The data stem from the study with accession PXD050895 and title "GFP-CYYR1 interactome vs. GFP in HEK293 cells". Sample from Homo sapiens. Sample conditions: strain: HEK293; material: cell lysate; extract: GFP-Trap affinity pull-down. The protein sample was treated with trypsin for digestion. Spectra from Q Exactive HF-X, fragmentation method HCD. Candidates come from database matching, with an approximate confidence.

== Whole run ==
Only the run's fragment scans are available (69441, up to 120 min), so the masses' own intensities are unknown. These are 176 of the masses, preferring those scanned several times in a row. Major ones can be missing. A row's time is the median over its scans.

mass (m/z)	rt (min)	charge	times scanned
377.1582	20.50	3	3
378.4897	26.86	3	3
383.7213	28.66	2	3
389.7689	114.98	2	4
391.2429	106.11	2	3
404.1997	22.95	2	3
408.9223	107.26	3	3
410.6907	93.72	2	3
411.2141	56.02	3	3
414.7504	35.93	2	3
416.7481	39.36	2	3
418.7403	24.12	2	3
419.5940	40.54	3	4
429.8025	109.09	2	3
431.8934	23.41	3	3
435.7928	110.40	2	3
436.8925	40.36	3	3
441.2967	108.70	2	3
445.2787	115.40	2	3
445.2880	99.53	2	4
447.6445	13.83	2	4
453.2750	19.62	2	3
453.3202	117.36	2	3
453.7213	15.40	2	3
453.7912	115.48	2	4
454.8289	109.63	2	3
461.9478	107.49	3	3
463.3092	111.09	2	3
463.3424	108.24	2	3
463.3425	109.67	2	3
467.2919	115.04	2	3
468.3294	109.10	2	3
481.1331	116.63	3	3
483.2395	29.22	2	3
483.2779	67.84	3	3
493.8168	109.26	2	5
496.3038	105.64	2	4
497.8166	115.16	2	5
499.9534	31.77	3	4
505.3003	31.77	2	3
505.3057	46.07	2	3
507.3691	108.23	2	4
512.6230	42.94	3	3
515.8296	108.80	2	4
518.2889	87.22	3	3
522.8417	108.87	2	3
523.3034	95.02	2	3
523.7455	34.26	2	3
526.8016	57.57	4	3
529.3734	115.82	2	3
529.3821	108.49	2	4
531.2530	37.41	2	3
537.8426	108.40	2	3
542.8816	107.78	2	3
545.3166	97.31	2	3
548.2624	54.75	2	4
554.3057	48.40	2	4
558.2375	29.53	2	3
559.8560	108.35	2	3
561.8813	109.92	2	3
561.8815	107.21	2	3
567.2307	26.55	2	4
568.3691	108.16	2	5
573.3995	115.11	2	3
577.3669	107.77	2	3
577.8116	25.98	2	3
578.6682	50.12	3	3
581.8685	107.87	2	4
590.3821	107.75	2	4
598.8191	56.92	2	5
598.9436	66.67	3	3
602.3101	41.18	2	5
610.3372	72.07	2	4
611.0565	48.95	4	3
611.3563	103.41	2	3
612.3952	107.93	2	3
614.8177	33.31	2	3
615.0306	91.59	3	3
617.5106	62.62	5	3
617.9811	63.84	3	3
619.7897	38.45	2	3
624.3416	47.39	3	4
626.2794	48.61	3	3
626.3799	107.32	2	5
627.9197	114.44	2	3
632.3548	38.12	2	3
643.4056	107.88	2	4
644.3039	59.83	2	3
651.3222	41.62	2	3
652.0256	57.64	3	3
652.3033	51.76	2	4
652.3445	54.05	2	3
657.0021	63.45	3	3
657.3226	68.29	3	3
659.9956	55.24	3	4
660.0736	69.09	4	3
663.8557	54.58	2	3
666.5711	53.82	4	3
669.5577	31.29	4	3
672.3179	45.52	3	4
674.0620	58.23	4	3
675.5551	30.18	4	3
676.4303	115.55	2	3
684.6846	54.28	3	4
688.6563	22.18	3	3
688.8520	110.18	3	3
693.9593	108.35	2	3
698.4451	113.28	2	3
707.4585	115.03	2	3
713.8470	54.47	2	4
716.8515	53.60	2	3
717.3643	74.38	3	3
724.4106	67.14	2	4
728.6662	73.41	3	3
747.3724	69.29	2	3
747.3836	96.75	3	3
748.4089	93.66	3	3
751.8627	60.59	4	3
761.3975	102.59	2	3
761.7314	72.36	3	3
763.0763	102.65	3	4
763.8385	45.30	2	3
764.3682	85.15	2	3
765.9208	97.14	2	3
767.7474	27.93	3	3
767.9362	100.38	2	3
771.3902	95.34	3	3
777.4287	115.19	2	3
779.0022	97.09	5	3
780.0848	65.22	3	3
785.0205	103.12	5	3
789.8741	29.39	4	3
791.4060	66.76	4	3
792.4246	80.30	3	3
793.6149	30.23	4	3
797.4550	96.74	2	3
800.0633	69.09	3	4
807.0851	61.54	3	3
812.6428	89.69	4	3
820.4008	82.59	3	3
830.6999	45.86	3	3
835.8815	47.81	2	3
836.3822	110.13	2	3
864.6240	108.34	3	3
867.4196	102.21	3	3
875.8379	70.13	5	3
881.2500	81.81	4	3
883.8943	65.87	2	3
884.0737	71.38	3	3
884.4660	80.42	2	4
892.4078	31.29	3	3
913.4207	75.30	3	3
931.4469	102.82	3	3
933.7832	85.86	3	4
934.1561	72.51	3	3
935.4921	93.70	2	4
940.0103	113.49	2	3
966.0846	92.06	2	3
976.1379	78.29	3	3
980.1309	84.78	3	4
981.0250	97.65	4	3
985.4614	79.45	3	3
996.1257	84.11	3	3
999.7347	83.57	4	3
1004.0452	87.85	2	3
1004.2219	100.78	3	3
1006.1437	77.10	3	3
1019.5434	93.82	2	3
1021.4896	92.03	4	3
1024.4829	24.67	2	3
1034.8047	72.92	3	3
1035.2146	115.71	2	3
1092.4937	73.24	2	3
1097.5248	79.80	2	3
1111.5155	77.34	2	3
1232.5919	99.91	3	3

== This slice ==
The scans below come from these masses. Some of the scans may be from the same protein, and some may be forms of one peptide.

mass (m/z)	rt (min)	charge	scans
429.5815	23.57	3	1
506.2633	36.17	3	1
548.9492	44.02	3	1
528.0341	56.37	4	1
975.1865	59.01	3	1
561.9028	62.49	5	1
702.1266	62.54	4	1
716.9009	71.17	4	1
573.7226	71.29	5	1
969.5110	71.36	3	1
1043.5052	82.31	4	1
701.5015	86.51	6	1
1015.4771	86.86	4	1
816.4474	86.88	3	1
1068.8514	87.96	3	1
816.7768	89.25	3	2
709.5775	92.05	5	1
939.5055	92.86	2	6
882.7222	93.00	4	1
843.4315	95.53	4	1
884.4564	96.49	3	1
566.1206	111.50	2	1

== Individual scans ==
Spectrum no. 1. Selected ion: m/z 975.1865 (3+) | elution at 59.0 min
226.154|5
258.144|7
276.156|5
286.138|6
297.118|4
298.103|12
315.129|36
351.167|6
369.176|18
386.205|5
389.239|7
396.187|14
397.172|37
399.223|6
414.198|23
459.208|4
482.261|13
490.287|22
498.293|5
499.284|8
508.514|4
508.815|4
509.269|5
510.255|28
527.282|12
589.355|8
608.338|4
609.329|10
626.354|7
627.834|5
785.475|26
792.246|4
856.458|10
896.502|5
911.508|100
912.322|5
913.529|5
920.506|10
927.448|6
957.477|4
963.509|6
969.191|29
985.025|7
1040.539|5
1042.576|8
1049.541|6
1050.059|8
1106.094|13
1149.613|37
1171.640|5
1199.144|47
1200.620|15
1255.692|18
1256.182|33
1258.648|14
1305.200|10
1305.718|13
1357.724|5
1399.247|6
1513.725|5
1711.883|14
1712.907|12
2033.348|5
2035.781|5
Call: QGEVIVSIEEKPKEVSEEQPVVTLEK [high, 99%]
From: Nuclear autoantigenic sperm protein (NASP, P49321)
Assignments:
| m/z | ion |
|---|---|
| 276.156 | y2 |
| 389.239 | y3 |
| 490.287 | y4 |
| 589.355 | y5 |
| 785.475 | y7 |
| 913.529 | y8 |
| 1042.576 | y9 |
| 1171.640 | y10 |
| 1258.648 | y11 |
| 1357.724 | y12 |
| 1711.883 | y15 |
| 856.458 | y15 2+ |
| 920.506 | y16 2+ |
| 985.025 | y17 2+ |
| 1049.541 | y18 2+ |
| 1106.094 | y19 2+ |
| 1149.613 | y20 2+ |
| 1199.144 | y21 2+ |
| 1255.692 | y22 2+ |
| 1305.200 | y23 2+ |
| 315.129 | b3 |
| 414.198 | b4 |
| 527.282 | b5 |
| 626.354 | b6 |
| 258.144 | y2-H2O |
| 896.502 | y8-NH3 |
| 911.508 | y16-H2O 2+ |
| 1040.539 | y18-H2O 2+ |
| 297.118 | b3-H2O |
| 298.103 | b3-NH3 |
| 396.187 | b4-H2O |
| 397.172 | b4-NH3 |
| 509.269 | b5-H2O |
| 510.255 | b5-NH3 |
| 608.338 | b6-H2O |
| 609.329 | b6-NH3 |
| 386.205 | a4 |
| 499.284 | a5 |
| 969.191 | parent-H2O 3+ |
| 226.154 | int(KP) |
| 286.138 | int(GEV) |
| 399.223 | int(GEVI) |
| 459.208 | int(SIEE) |

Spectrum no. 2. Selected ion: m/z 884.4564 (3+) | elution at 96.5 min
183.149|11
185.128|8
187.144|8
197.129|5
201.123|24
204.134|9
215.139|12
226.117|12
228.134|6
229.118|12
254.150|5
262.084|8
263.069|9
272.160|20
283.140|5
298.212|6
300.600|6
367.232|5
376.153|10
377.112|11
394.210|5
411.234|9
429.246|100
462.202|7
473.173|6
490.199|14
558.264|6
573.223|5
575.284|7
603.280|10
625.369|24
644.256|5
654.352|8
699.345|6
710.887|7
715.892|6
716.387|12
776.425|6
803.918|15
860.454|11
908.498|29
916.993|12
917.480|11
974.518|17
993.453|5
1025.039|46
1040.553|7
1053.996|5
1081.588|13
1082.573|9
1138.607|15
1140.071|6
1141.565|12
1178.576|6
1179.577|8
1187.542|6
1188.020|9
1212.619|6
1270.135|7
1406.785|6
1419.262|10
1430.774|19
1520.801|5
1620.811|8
Call: IDM(+15.99)NLTDLLGELQRDPWPVPQGK [high, 99%]
From: Protein transport protein Sec23A (SEC23A, Q15436)
Assignments:
| m/z | ion |
|---|---|
| 204.134 | y2 |
| 429.246 | y4 |
| 625.369 | y6 |
| 908.498 | y8 |
| 654.352 | y11 2+ |
| 710.887 | y12 2+ |
| 803.918 | y14 2+ |
| 860.454 | y15 2+ |
| 916.993 | y16 2+ |
| 974.518 | y17 2+ |
| 1025.039 | y18 2+ |
| 1081.588 | y19 2+ |
| 1138.607 | y20 2+ |
| 229.118 | b2 |
| 376.153 | b3 |
| 490.199 | b4 |
| 603.280 | b5 |
| 411.234 | y4-H2O |
| 473.173 | b4-NH3 |
| 201.123 | a2 |
| 462.202 | a4 |
| 575.284 | a5 |
| 187.144 | int(LT-CO) |
| 197.129 | int(PV) |
| 215.139 | int(LT) |
| 226.117 | int(PQ) |
| 228.134 | int(NL) |
| 262.084 | int(M(+15.99)N) |
| 263.069 | int(DM(+15.99)) |
| 283.140 | int(PQG) |
| 377.112 | int(DM(+15.99)N) |

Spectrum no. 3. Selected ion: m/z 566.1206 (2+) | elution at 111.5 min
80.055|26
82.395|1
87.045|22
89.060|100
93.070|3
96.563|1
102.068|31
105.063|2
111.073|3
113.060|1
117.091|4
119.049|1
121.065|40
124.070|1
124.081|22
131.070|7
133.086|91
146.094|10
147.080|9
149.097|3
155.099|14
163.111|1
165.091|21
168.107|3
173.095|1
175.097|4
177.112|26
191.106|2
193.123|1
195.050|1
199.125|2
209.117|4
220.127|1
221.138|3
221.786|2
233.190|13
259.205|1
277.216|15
Call: unassigned

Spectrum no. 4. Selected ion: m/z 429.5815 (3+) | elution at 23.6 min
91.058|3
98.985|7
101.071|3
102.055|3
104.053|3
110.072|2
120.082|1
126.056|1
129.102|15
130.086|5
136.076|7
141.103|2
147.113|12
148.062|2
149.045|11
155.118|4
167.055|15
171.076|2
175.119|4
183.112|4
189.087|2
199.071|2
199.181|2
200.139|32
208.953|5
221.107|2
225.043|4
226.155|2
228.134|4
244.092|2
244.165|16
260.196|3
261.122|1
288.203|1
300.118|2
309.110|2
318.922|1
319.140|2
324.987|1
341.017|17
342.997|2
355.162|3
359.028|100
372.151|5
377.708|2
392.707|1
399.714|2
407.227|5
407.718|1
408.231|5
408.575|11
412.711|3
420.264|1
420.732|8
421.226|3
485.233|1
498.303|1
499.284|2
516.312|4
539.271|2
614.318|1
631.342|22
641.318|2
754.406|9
Call: no confident match

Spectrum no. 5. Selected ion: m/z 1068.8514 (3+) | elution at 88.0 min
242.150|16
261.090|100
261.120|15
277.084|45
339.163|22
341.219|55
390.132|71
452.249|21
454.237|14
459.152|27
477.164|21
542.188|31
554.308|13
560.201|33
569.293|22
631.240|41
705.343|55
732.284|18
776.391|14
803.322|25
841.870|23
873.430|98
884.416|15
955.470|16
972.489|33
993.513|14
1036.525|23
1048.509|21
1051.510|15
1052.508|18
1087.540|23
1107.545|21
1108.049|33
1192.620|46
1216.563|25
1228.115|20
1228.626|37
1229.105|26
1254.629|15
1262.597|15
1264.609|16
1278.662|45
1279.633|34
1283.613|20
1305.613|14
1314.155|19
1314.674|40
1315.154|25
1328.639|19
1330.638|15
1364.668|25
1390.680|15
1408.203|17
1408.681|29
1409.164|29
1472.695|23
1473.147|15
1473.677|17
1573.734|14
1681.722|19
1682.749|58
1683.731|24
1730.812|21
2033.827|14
Call: (+42.01)-AM(+15.99)ESTATAAVAAELVSADKIEDVPAPSTSADK [high, 99%]
From: Nuclear autoantigenic sperm protein (NASP, P49321)
Assignments:
| m/z | ion |
|---|---|
| 705.343 | y7 |
| 776.391 | y8 |
| 873.430 | y9 |
| 972.489 | y10 |
| 1087.540 | y11 |
| 1216.563 | y12 |
| 1730.812 | y17 |
| 1036.525 | y20 2+ |
| 1107.545 | y22 2+ |
| 1192.620 | y24 2+ |
| 1228.115 | y25 2+ |
| 1278.662 | y26 2+ |
| 1314.155 | y27 2+ |
| 1408.203 | y29 2+ |
| 261.090 | b2 |
| 390.132 | b3 |
| 477.164 | b4 |
| 955.470 | y10-NH3 |
| 459.152 | b4-H2O |
| 560.201 | b5-H2O |
| 631.240 | b6-H2O |
| 732.284 | b7-H2O |
| 803.322 | b8-H2O |
| 242.150 | int(AAV) |
| 277.084 | int(M(+15.99)E) |
| 1108.049 | y22 2+ isotope |
| 1228.626 | y25 2+ isotope |

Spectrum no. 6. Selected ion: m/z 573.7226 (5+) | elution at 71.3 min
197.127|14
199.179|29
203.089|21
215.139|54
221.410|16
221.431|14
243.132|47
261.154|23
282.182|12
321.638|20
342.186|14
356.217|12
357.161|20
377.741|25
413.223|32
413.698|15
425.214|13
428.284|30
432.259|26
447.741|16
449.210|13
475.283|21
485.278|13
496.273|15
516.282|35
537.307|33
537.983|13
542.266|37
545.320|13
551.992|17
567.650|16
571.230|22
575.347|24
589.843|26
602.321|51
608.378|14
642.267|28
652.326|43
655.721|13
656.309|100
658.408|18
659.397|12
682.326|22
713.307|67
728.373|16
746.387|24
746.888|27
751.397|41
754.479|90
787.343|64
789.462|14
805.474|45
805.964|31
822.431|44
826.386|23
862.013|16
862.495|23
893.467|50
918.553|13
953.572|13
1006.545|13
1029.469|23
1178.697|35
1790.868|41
Call: RNAAENMLEILGFKVPQAQPTKPALK [high, 99%]
From: Double-stranded RNA-binding protein Staufen homolog 1 (STAU1, O95793)
Assignments:
| m/z | ion |
|---|---|
| 428.284 | y4 |
| 754.479 | y7 |
| 377.741 | y7 2+ |
| 953.572 | y9 |
| 1178.697 | y11 |
| 589.843 | y11 2+ |
| 805.474 | y15 2+ |
| 862.013 | y16 2+ |
| 918.553 | y17 2+ |
| 655.721 | y18 3+ |
| 342.186 | b3 |
| 413.223 | b4 |
| 542.266 | b5 |
| 656.309 | b6 |
| 787.343 | b7 |
| 1029.469 | b9 |
| 282.182 | int(PAL) |
| 356.217 | int(LEI) |
| 425.214 | int(PQAQ) |
| 432.259 | int(GFKV) |

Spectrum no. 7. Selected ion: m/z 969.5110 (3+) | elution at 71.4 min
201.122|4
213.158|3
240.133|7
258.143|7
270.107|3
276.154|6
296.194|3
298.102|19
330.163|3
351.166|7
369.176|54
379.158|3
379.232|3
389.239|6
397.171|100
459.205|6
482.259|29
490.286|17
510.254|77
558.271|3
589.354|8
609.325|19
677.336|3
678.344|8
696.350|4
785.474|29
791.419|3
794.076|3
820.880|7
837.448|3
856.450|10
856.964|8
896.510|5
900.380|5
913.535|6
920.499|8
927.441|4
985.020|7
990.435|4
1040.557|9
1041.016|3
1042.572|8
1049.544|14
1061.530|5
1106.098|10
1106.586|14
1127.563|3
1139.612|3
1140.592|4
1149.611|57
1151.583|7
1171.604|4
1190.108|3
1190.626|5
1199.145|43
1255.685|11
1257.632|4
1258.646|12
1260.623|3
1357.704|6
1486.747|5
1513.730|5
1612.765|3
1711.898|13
Compared with scan 1, the neutral mass is about 17.03 Da lighter. Shared peaks include that scan's y15 2+, y16 2+, y17 2+, y18 2+, y19 2+, y20 2+, y21 2+ and y22 2+. Moved by the same mass: scan 1's b3 to 298.102, b4 to 397.171, b5 to 510.254, b6 to 609.325.
Call: (-17.03)-QGEVIVSIEEKPKEVSEEQPVVTLEK [high, 99%]
From: Nuclear autoantigenic sperm protein (NASP, P49321)
Assignments:
| m/z | ion |
|---|---|
| 276.154 | y2 |
| 389.239 | y3 |
| 490.286 | y4 |
| 589.354 | y5 |
| 785.474 | y7 |
| 913.535 | y8 |
| 1042.572 | y9 |
| 1171.604 | y10 |
| 1258.646 | y11 |
| 1357.704 | y12 |
| 1486.747 | y13 |
| 1711.898 | y15 |
| 856.450 | y15 2+ |
| 920.499 | y16 2+ |
| 985.020 | y17 2+ |
| 1049.544 | y18 2+ |
| 1106.098 | y19 2+ |
| 1149.611 | y20 2+ |
| 1199.145 | y21 2+ |
| 1255.685 | y22 2+ |
| 298.102 | b3 |
| 397.171 | b4 |
| 510.254 | b5 |
| 609.325 | b6 |
| 696.350 | b7 |
| 1061.530 | b19 2+ |
| 258.143 | y2-H2O |
| 896.510 | y8-NH3 |
| 1040.557 | y18-H2O 2+ |
| 1041.016 | y18-NH3 2+ |
| 1140.592 | y20-H2O 2+ |
| 1190.626 | y21-NH3 2+ |
| 379.158 | b4-H2O |
| 678.344 | b7-H2O |
| 791.419 | b8-H2O |
| 270.107 | a3 |
| 369.176 | a4 |
| 482.259 | a5 |
| 201.122 | int(SI) |
| 213.158 | int(VI) |
| 296.194 | int(PVV) |
| 330.163 | int(SIE) |
| 459.205 | int(SIEE) |

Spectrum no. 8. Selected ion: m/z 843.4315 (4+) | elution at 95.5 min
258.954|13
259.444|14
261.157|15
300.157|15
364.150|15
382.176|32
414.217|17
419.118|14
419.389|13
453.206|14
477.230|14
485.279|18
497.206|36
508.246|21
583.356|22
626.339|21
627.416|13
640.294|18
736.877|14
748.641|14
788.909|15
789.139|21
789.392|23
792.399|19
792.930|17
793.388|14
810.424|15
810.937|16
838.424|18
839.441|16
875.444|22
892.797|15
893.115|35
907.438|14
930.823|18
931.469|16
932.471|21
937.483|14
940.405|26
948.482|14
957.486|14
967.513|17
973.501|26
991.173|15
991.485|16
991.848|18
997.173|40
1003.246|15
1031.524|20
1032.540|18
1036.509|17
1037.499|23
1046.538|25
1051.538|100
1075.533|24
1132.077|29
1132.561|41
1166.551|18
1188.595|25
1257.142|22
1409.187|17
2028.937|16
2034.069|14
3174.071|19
Call: AFYAELYHIISSNLEKIVNPKGEEKPSMY [fairly high, 90%]
From: Proteasome activator complex subunit 2 (PSME2, Q9UL46)
Assignments:
| m/z | ion |
|---|---|
| 497.206 | y4 |
| 940.405 | y8 |
| 640.294 | y11 2+ |
| 810.424 | y14 2+ |
| 1075.533 | y19 2+ |
| 1132.077 | y20 2+ |
| 1188.595 | y21 2+ |
| 1257.142 | y22 2+ |
| 838.424 | y22 3+ |
| 892.797 | y23 3+ |
| 973.501 | y25 3+ |
| 997.173 | y26 3+ |
| 1051.538 | y27 3+ |
| 382.176 | b3 |
| 453.206 | b4 |
| 1046.538 | b18 2+ |
| 991.173 | b26 3+ |
| 931.469 | b16-H2O 2+ |
| 364.150 | int(YAE) |
| 477.230 | int(YAEL) |

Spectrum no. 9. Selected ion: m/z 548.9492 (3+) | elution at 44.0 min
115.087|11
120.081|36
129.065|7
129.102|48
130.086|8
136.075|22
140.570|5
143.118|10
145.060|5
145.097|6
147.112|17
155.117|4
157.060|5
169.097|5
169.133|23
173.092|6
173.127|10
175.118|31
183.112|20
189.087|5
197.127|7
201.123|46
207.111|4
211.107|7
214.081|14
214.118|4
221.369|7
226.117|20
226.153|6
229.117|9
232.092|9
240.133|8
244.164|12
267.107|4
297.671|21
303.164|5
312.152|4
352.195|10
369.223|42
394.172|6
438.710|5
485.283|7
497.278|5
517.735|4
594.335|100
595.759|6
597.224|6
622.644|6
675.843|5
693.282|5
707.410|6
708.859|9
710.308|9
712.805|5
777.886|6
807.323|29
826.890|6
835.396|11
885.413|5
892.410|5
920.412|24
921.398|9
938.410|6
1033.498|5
Call: EVSEEHNLLPQPPR [fairly high, 90%]
From: DNA polymerase delta subunit 2 (POLD2, P49005)
Assignments:
| m/z | ion |
|---|---|
| 175.118 | y1 |
| 369.223 | y3 |
| 497.278 | y4 |
| 594.335 | y5 |
| 297.671 | y5 2+ |
| 707.410 | y6 |
| 708.859 | y12 2+ |
| 229.117 | b2 |
| 938.410 | b8 |
| 352.195 | y3-NH3 |
| 211.107 | b2-H2O |
| 693.282 | b6-H2O |
| 807.323 | b7-H2O |
| 920.412 | b8-H2O |
| 921.398 | b8-NH3 |
| 1033.498 | b9-H2O |
| 517.735 | b9-NH3 2+ |
| 201.123 | a2 |
| 226.117 | int(PQ) |
| 267.107 | int(EH) |

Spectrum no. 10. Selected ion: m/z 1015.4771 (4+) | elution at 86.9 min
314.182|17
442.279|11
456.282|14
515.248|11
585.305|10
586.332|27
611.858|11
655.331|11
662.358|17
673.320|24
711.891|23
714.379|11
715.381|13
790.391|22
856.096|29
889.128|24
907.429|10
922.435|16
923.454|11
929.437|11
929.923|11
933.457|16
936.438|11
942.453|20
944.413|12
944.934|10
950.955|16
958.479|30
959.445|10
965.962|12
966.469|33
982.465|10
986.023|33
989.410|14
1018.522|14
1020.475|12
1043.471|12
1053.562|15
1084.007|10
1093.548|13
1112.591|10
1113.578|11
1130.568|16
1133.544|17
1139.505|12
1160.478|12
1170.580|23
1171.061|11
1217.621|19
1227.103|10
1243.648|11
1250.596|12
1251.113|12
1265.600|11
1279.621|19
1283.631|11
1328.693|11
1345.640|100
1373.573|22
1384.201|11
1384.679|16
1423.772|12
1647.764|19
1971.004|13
Call: VNPSQTHNNM(+15.99)YAWGQESGAPILTDDVSLQVFMDHLK [low, 60%]
From: Protein transport protein Sec23A (SEC23A, Q15436), if the peptide is right
Assignments:
| m/z | ion |
|---|---|
| 790.391 | y6 |
| 1217.621 | y10 |
| 1971.004 | y17 |
| 1093.548 | y20 2+ |
| 1250.596 | y23 2+ |
| 1373.573 | b12 |
| 1112.591 | y9-H2O |

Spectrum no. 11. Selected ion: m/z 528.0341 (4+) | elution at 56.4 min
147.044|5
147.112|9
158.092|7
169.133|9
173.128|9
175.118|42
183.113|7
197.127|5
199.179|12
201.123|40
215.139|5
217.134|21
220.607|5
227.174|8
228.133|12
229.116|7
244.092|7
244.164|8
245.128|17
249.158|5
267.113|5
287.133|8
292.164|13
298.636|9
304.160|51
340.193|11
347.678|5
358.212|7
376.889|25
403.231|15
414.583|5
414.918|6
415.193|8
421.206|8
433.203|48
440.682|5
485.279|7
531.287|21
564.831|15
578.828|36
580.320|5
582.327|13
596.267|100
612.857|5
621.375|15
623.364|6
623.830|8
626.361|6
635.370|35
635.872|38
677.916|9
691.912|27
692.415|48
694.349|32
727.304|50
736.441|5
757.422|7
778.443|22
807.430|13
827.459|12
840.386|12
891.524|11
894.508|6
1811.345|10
Call: YKELLKHPFILMYEER [high, 99%]
From: Dual specificity mitogen-activated protein kinase kinase 4 (MAP2K4, P45985)
Assignments:
| m/z | ion |
|---|---|
| 175.118 | y1 |
| 304.160 | y2 |
| 433.203 | y3 |
| 596.267 | y4 |
| 298.636 | y4 2+ |
| 727.304 | y5 |
| 840.386 | y6 |
| 292.164 | b2 |
| 421.206 | b3 |
| 578.828 | b9 2+ |
| 635.370 | b10 2+ |
| 691.912 | b11 2+ |
| 757.422 | b12 2+ |
| 158.092 | y1-NH3 |
| 287.133 | y2-NH3 |
| 415.193 | y3-H2O |
| 894.508 | b7-H2O |
| 626.361 | b10-H2O 2+ |
| 199.179 | int(LL-CO) |
| 217.134 | int(PF-CO) |
| 227.174 | int(LL) |
| 245.128 | int(PF) |
| 358.212 | int(PFI) |
| 635.872 | b10 2+ isotope |

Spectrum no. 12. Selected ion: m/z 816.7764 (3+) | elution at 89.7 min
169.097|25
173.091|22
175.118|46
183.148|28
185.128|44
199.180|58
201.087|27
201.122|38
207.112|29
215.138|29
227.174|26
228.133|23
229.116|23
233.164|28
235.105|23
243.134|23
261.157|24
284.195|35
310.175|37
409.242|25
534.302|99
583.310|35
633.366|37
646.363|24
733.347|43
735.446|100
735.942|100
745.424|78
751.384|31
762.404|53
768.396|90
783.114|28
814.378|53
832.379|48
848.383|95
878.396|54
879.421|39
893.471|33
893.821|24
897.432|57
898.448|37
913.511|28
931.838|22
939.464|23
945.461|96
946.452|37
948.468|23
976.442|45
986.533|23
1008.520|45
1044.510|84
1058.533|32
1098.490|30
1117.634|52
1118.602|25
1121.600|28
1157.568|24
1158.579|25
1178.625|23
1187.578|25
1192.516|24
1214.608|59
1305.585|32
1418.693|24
Call: LIKEPAPDSGLLGLFQ(+0.98)GQNSLLH [fairly high, 90%]
From: Isochorismatase domain-containing protein 2 (ISOC2, Q96AB3)
Assignments:
| m/z | ion |
|---|---|
| 583.310 | y5 |
| 768.396 | y7 |
| 897.432 | y8 |
| 1044.510 | y9 |
| 1157.568 | y10 |
| 1214.608 | y11 |
| 227.174 | b2 |
| 1008.520 | b10 |
| 1121.600 | b11 |
| 646.363 | b13 2+ |
| 751.384 | y7-NH3 |
| 879.421 | y8-H2O |
| 199.180 | a2 |
| 284.195 | int(GLL) |
| 1158.579 | y10 isotope |

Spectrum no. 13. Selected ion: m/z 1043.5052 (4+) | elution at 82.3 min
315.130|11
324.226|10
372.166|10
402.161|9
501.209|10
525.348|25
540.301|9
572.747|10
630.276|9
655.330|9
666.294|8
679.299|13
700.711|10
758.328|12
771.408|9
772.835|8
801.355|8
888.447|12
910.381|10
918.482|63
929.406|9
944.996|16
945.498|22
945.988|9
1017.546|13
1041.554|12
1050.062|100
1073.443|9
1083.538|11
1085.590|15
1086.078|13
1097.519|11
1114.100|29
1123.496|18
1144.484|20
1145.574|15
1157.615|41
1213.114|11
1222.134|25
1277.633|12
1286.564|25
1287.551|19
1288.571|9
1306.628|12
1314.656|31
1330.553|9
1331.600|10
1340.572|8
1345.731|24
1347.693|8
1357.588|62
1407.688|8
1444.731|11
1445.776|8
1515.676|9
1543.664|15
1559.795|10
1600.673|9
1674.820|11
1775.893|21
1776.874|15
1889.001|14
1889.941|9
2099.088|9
Call: VNPSQTHNNMYAWGQESGAPILTDDVSLQVFMDHLKK [high, 99%]
From: Protein transport protein Sec23A (SEC23A, Q15436)
Assignments:
| m/z | ion |
|---|---|
| 525.348 | y4 |
| 771.408 | y6 |
| 918.482 | y7 |
| 1017.546 | y8 |
| 1345.731 | y11 |
| 1559.795 | y13 |
| 1674.820 | y14 |
| 1775.893 | y15 |
| 888.447 | y15 2+ |
| 1889.001 | y16 |
| 944.996 | y16 2+ |
| 2099.088 | y18 |
| 1050.062 | y18 2+ |
| 1085.590 | y19 2+ |
| 1114.100 | y20 2+ |
| 1157.615 | y21 2+ |
| 1222.134 | y22 2+ |
| 1314.656 | y24 2+ |
| 1407.688 | y25 2+ |
| 1123.496 | b10 |
| 1286.564 | b11 |
| 1357.588 | b12 |
| 679.299 | b12 2+ |
| 1543.664 | b13 |
| 1600.673 | b14 |
| 929.406 | b16 2+ |
| 1041.554 | y18-NH3 2+ |
| 1213.114 | y22-H2O 2+ |
| 1277.633 | y23-NH3 2+ |
| 1340.572 | b12-NH3 |
| 1515.676 | a13 |
| 315.130 | int(GQE) |
| 324.226 | int(PIL) |
| 372.166 | int(WGQ) |
| 402.161 | int(GQES) |
| 501.209 | int(WGQE) |
| 540.301 | int(PILTD) |
| 655.330 | int(PILTDD) |
| 945.498 | y16 2+ isotope |

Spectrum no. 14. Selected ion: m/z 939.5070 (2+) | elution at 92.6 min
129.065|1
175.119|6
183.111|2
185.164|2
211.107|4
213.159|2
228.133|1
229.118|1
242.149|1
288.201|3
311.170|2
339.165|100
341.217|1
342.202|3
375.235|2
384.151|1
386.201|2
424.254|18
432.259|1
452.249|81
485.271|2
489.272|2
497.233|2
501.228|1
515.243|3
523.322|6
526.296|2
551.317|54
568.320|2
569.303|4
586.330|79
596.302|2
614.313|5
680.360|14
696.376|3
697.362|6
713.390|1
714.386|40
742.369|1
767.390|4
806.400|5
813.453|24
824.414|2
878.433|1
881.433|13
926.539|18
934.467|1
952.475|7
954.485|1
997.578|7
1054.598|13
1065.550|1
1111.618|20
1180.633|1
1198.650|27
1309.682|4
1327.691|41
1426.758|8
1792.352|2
Call: not identified

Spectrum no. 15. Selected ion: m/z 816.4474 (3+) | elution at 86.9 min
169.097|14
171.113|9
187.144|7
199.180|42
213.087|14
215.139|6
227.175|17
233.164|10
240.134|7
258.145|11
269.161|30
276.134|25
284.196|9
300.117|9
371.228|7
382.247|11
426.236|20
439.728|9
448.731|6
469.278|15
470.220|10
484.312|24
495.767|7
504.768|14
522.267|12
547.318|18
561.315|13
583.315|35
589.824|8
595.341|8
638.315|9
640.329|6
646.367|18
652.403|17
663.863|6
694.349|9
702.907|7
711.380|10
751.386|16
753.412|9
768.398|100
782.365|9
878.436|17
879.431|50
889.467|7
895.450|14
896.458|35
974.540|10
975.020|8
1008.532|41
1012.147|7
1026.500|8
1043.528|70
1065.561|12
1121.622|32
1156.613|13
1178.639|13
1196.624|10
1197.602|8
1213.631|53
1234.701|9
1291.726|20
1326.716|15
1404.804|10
Against scan 12, the neutral mass is about 0.99 Da lighter. Shared peaks include scan 12's b2, b10, b11, b13 2+, y5 and y7. Moved by the same mass: scan 12's y8 to 896.458, y9 to 1043.528, y11 to 1213.631.
Call: LIKEPAPDSGLLGLFQGQNSLLH [high, 99%]
From: Isochorismatase domain-containing protein 2 (ISOC2, Q96AB3)
Assignments:
| m/z | ion |
|---|---|
| 269.161 | y2 |
| 382.247 | y3 |
| 469.278 | y4 |
| 583.315 | y5 |
| 711.380 | y6 |
| 768.398 | y7 |
| 896.458 | y8 |
| 448.731 | y8 2+ |
| 1043.528 | y9 |
| 522.267 | y9 2+ |
| 1156.613 | y10 |
| 1213.631 | y11 |
| 1326.716 | y12 |
| 663.863 | y12 2+ |
| 227.175 | b2 |
| 484.312 | b4 |
| 652.403 | b6 |
| 1008.532 | b10 |
| 504.768 | b10 2+ |
| 1121.622 | b11 |
| 561.315 | b11 2+ |
| 1234.701 | b12 |
| 1291.726 | b13 |
| 646.367 | b13 2+ |
| 1404.804 | b14 |
| 702.907 | b14 2+ |
| 694.349 | y6-NH3 |
| 878.436 | y8-H2O |
| 879.431 | y8-NH3 |
| 439.728 | y8-H2O 2+ |
| 1026.500 | y9-NH3 |
| 889.467 | y17-H2O 2+ |
| 495.767 | b10-H2O 2+ |
| 199.180 | a2 |
| 169.097 | int(PA) |
| 171.113 | int(GL) |
| 213.087 | int(PD) |
| 240.134 | int(KE-H2O) |
| 258.145 | int(KE) |
| 276.134 | int(FQ) |
| 284.196 | int(GLL) |
| 300.117 | int(PDS) |
| 371.228 | int(IKE) |
| 426.236 | int(KEPA) |

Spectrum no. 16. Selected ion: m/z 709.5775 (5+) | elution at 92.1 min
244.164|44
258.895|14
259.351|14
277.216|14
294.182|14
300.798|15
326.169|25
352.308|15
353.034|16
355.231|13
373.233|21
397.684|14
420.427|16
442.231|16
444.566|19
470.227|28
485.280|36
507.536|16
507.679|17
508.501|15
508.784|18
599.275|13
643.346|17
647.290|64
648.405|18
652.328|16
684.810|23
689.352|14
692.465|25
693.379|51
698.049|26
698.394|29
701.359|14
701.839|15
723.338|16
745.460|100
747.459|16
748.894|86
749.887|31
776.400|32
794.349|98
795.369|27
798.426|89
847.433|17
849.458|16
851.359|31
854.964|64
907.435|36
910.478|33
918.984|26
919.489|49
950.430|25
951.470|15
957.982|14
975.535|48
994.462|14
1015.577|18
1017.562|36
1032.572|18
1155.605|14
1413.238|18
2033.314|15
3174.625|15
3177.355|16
Call: M(+15.99)RQSGAFLSTSEGLILQLVGDAVHPQFKEIQK [fairly high, 90%]
From: Isochorismatase domain-containing protein 2 (ISOC2, Q96AB3)
Assignments:
| m/z | ion |
|---|---|
| 1017.562 | y8 |
| 748.894 | y13 2+ |
| 798.426 | y14 2+ |
| 854.964 | y15 2+ |
| 918.984 | y16 2+ |
| 975.535 | y17 2+ |
| 647.290 | b6 |
| 794.349 | b7 |
| 397.684 | b7 2+ |
| 907.435 | b8 |
| 994.462 | b9 |
| 684.810 | b13 2+ |
| 910.478 | y16-NH3 2+ |
| 355.231 | int(ILQ) |
| 919.489 | y16 2+ isotope |

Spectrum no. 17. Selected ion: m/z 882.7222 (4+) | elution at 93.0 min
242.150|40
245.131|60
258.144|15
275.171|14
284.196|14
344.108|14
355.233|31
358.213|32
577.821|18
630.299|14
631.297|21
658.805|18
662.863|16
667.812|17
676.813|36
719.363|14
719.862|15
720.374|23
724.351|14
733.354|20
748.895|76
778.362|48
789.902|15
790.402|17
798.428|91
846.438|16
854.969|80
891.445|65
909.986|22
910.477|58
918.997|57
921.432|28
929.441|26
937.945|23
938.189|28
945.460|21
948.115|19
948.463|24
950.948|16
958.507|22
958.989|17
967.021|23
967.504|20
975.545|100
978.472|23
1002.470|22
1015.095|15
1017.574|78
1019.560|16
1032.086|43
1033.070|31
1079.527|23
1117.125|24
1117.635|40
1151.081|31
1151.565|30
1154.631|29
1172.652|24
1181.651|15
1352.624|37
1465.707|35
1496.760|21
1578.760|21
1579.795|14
Relative to scan 16, this peptide measures about 15.99 Da lighter. Shared peaks include scan 16's y8, y13 2+, y14 2+, y15 2+, y16 2+ and y17 2+. Shifted by that mass, divided by the ion's charge: that scan's b6 to 631.297, b7 to 778.362, b8 to 891.445, b9 to 978.472, b13 2+ to 676.813.
Call: MRQSGAFLSTSEGLILQLVGDAVHPQFKEIQK [high, 99%]
From: Isochorismatase domain-containing protein 2 (ISOC2, Q96AB3)
Assignments:
| m/z | ion |
|---|---|
| 275.171 | y2 |
| 1017.574 | y8 |
| 1154.631 | y9 |
| 577.821 | y9 2+ |
| 662.863 | y11 2+ |
| 720.374 | y12 2+ |
| 1496.760 | y13 |
| 748.895 | y13 2+ |
| 798.428 | y14 2+ |
| 854.969 | y15 2+ |
| 918.997 | y16 2+ |
| 975.545 | y17 2+ |
| 1032.086 | y18 2+ |
| 1117.125 | y20 2+ |
| 1181.651 | y21 2+ |
| 631.297 | b6 |
| 778.362 | b7 |
| 891.445 | b8 |
| 978.472 | b9 |
| 1079.527 | b10 |
| 1352.624 | b13 |
| 676.813 | b13 2+ |
| 1465.707 | b14 |
| 733.354 | b14 2+ |
| 789.902 | b15 2+ |
| 846.438 | b16 2+ |
| 910.477 | b17 2+ |
| 967.021 | b18 2+ |
| 258.144 | y2-NH3 |
| 909.986 | y16-H2O 2+ |
| 1172.652 | y21-H2O 2+ |
| 667.812 | b13-H2O 2+ |
| 724.351 | b14-H2O 2+ |
| 958.507 | b18-NH3 2+ |
| 242.150 | int(LQ) |
| 284.196 | int(GLI) |
| 355.233 | int(ILQ) |
| 790.402 | b15 2+ isotope |
| 1117.635 | y20 2+ isotope |

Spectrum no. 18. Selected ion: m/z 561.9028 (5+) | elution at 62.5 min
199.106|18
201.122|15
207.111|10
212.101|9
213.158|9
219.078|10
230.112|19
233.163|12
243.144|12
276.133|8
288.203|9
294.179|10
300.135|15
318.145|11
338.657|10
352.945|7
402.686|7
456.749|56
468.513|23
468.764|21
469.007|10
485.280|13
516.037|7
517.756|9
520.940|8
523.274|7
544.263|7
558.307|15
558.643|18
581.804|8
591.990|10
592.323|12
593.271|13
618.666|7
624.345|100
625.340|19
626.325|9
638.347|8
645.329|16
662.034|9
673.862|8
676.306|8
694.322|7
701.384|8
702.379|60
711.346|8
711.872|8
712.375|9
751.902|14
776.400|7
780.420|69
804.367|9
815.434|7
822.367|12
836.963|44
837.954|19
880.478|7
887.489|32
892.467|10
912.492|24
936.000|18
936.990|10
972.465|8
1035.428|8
Call: MSVFQTQLPTLGVGALKPREEPNHR [high, 99%]
From: Protein transport protein Sec24A (SEC24A, O95486)
Assignments:
| m/z | ion |
|---|---|
| 523.274 | y4 |
| 517.756 | y8 2+ |
| 581.804 | y9 2+ |
| 638.347 | y10 2+ |
| 673.862 | y11 2+ |
| 702.379 | y12 2+ |
| 751.902 | y13 2+ |
| 780.420 | y14 2+ |
| 836.963 | y15 2+ |
| 558.307 | y15 3+ |
| 887.489 | y16 2+ |
| 591.990 | y16 3+ |
| 936.000 | y17 2+ |
| 624.345 | y17 3+ |
| 662.034 | y18 3+ |
| 219.078 | b2 |
| 318.145 | b3 |
| 593.271 | b5 |
| 694.322 | b6 |
| 822.367 | b7 |
| 300.135 | b3-H2O |
| 676.306 | b6-H2O |
| 804.367 | b7-H2O |
| 199.106 | int(PT) |
| 212.101 | int(PN) |
| 230.112 | int(QT) |
| 276.133 | int(FQ) |
| 558.643 | y15 3+ isotope |
| 592.323 | y16 3+ isotope |

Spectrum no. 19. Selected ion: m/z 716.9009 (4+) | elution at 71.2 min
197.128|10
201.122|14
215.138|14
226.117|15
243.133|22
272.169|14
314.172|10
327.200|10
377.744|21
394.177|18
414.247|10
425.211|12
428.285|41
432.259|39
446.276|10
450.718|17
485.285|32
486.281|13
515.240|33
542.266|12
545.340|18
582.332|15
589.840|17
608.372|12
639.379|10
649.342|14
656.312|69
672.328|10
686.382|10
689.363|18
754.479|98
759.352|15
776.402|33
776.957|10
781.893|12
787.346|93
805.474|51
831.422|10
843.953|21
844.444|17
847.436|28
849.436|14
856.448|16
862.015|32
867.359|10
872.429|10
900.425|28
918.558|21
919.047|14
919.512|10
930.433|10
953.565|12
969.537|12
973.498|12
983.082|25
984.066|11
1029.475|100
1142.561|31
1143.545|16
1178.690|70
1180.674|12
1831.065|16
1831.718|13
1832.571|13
The same neutral mass as scan 6, in a different charge state and at about the same time. The peaks in common include that scan's y7, y7 2+, y9, y11, y11 2+, y15 2+, y16 2+ and y17 2+.
Call: RNAAENMLEILGFKVPQAQPTKPALK [high, 99%]
From: Double-stranded RNA-binding protein Staufen homolog 1 (STAU1, O95793)
Assignments:
| m/z | ion |
|---|---|
| 428.285 | y4 |
| 754.479 | y7 |
| 377.744 | y7 2+ |
| 953.565 | y9 |
| 1178.690 | y11 |
| 589.840 | y11 2+ |
| 639.379 | y12 2+ |
| 776.957 | y14 2+ |
| 805.474 | y15 2+ |
| 862.015 | y16 2+ |
| 918.558 | y17 2+ |
| 983.082 | y18 2+ |
| 542.266 | b5 |
| 656.312 | b6 |
| 787.346 | b7 |
| 394.177 | b7 2+ |
| 900.425 | b8 |
| 450.718 | b8 2+ |
| 1029.475 | b9 |
| 515.240 | b9 2+ |
| 1142.561 | b10 |
| 843.953 | b15 2+ |
| 759.352 | a7 |
| 197.128 | int(VP) |
| 215.138 | int(LE-CO) |
| 226.117 | int(PQ) |
| 243.133 | int(LE) |
| 327.200 | int(PTK) |
| 425.211 | int(PQAQ) |
| 432.259 | int(GFKV) |
| 446.276 | int(LGFK) |
| 608.372 | int(PTKPAL) |

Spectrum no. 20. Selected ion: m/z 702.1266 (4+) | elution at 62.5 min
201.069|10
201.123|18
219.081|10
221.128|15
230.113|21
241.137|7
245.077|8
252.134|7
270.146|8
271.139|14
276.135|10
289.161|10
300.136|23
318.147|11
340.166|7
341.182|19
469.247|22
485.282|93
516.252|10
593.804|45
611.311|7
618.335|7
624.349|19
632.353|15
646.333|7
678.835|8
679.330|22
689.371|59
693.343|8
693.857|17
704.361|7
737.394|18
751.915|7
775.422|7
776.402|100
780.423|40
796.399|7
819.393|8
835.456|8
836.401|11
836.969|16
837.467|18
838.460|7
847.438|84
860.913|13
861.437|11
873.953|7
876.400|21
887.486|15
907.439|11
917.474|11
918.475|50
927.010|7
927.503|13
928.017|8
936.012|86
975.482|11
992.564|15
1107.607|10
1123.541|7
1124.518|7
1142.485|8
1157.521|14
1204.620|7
The same neutral mass as scan 18, at another charge and at about the same time. Shared peaks include that scan's b2, b3, y13 2+, y14 2+, y15 2+, y16 2+, y17 2+ and y17 3+.
Call: MSVFQTQLPTLGVGALKPREEPNHR [fairly high, 90%]
From: Protein transport protein Sec24A (SEC24A, O95486)
Assignments:
| m/z | ion |
|---|---|
| 751.915 | y13 2+ |
| 780.423 | y14 2+ |
| 836.969 | y15 2+ |
| 887.486 | y16 2+ |
| 936.012 | y17 2+ |
| 624.349 | y17 3+ |
| 992.564 | y18 2+ |
| 219.081 | b2 |
| 318.147 | b3 |
| 693.857 | y12-NH3 2+ |
| 927.010 | y17-H2O 2+ |
| 927.503 | y17-NH3 2+ |
| 201.069 | b2-H2O |
| 300.136 | b3-H2O |
| 837.467 | y15 2+ isotope |

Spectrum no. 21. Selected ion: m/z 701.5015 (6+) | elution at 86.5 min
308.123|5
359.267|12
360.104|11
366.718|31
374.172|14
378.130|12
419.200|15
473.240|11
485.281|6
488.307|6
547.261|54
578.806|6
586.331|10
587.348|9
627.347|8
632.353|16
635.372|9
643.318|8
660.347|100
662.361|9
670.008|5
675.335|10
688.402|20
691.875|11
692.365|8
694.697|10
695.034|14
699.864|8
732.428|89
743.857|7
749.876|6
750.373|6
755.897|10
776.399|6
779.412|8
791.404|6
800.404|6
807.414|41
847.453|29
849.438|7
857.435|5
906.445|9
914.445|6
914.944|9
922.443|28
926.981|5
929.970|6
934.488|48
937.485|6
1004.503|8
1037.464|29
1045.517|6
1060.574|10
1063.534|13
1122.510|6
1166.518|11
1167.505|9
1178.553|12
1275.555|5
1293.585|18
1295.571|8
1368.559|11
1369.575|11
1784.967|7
Call: SGYQDM(+15.99)PEYENFRHLLQAPVDDAQEILHSRFPMPR as its M+1 isotope [low, 55%]
From: Protein transport protein Sec23A (SEC23A, Q15436), if the peptide is right
Assignments:
| m/z | ion |
|---|---|
| 627.347 | y10 2+ |
| 691.875 | y11 2+ |
| 755.897 | y12 2+ |
| 791.404 | y13 2+ |
| 906.445 | y15 2+ |
| 1004.503 | y17 2+ |
| 670.008 | y17 3+ |
| 857.435 | y22 3+ |
| 308.123 | b3 |

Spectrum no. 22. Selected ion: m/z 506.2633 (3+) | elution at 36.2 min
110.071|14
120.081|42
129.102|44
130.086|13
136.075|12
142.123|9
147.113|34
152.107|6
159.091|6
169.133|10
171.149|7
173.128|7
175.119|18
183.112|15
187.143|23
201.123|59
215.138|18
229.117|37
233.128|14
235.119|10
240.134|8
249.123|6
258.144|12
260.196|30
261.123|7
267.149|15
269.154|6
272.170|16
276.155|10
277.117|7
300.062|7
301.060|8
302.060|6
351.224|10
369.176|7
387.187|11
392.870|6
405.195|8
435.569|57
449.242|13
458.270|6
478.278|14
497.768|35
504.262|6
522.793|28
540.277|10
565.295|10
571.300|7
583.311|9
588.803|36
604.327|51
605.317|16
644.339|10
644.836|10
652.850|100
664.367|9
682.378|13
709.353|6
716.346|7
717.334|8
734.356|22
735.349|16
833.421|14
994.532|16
Call: VEFFPHQEKDIK [high, 99%]
From: RNA-binding protein 26 (RBM26, Q5T8P6)
Assignments:
| m/z | ion |
|---|---|
| 147.113 | y1 |
| 260.196 | y2 |
| 449.242 | y7 2+ |
| 994.532 | y8 |
| 497.768 | y8 2+ |
| 571.300 | y9 2+ |
| 644.836 | y10 2+ |
| 709.353 | y11 2+ |
| 229.117 | b2 |
| 129.102 | y1-H2O |
| 130.086 | y1-NH3 |
| 201.123 | a2 |
| 110.071 | H immonium |
| 120.081 | F immonium |
Looks chimeric with: EKEPVVVETVEEK, charge 3, m/z 505.60; its peaks: b2 258.144, y2 276.155, b3 387.187, y3 405.195, y4 504.262, b5 583.311, y5 605.317, b6 682.378, y6 734.356, y7 833.421

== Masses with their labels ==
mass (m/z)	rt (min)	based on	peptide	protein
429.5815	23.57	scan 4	unknown	-
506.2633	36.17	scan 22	VEFFPHQEKDIK	RBM26
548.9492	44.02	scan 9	EVSEEHNLLPQPPR	POLD2
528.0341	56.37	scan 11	YKELLKHPFILMYEER	MAP2K4
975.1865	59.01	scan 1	QGEVIVSIEEKPKEVSEEQPVVTLEK	NASP
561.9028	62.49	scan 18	MSVFQTQLPTLGVGALKPREEPNHR	SEC24A
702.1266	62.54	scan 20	MSVFQTQLPTLGVGALKPREEPNHR	SEC24A
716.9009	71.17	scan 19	RNAAENMLEILGFKVPQAQPTKPALK	STAU1
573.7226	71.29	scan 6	RNAAENMLEILGFKVPQAQPTKPALK	STAU1
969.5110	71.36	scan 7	(-17.03)-QGEVIVSIEEKPKEVSEEQPVVTLEK	NASP
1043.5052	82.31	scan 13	VNPSQTHNNMYAWGQESGAPILTDDVSLQVFMDHLKK	SEC23A
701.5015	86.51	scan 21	SGYQDM(+15.99)PEYENFRHLLQAPVDDAQEILHSRFPMPR as its M+1 isotope (uncertain)	SEC23A, if the peptide is right
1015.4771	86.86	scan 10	VNPSQTHNNM(+15.99)YAWGQESGAPILTDDVSLQVFMDHLK (uncertain)	SEC23A, if the peptide is right
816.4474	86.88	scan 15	LIKEPAPDSGLLGLFQGQNSLLH	ISOC2
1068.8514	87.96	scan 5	(+42.01)-AM(+15.99)ESTATAAVAAELVSADKIEDVPAPSTSADK	NASP
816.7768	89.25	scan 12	LIKEPAPDSGLLGLFQ(+0.98)GQNSLLH	ISOC2
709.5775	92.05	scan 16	M(+15.99)RQSGAFLSTSEGLILQLVGDAVHPQFKEIQK	ISOC2
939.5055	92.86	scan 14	unknown	-
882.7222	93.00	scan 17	MRQSGAFLSTSEGLILQLVGDAVHPQFKEIQK	ISOC2
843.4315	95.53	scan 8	AFYAELYHIISSNLEKIVNPKGEEKPSMY	PSME2
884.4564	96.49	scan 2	IDM(+15.99)NLTDLLGELQRDPWPVPQGK	SEC23A
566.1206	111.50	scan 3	unknown	-

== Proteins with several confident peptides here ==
- Scans 1, 5 and 7: 2 peptides of Nuclear autoantigenic sperm protein (NASP, P49321). These scans cover residues 2-33 and 263-288 of its 788 residues.
- Scans 2 and 13: 2 peptides of Protein transport protein Sec23A (SEC23A, Q15436). These scans cover residues 236-258 and 722-758 of its 765 residues. Scans 10 and 21 may belong here too.
- Scans 12, 15, 16 and 17: 2 peptides of Isochorismatase domain-containing protein 2 (ISOC2, Q96AB3). These scans cover residues 151-205 of its 205 residues.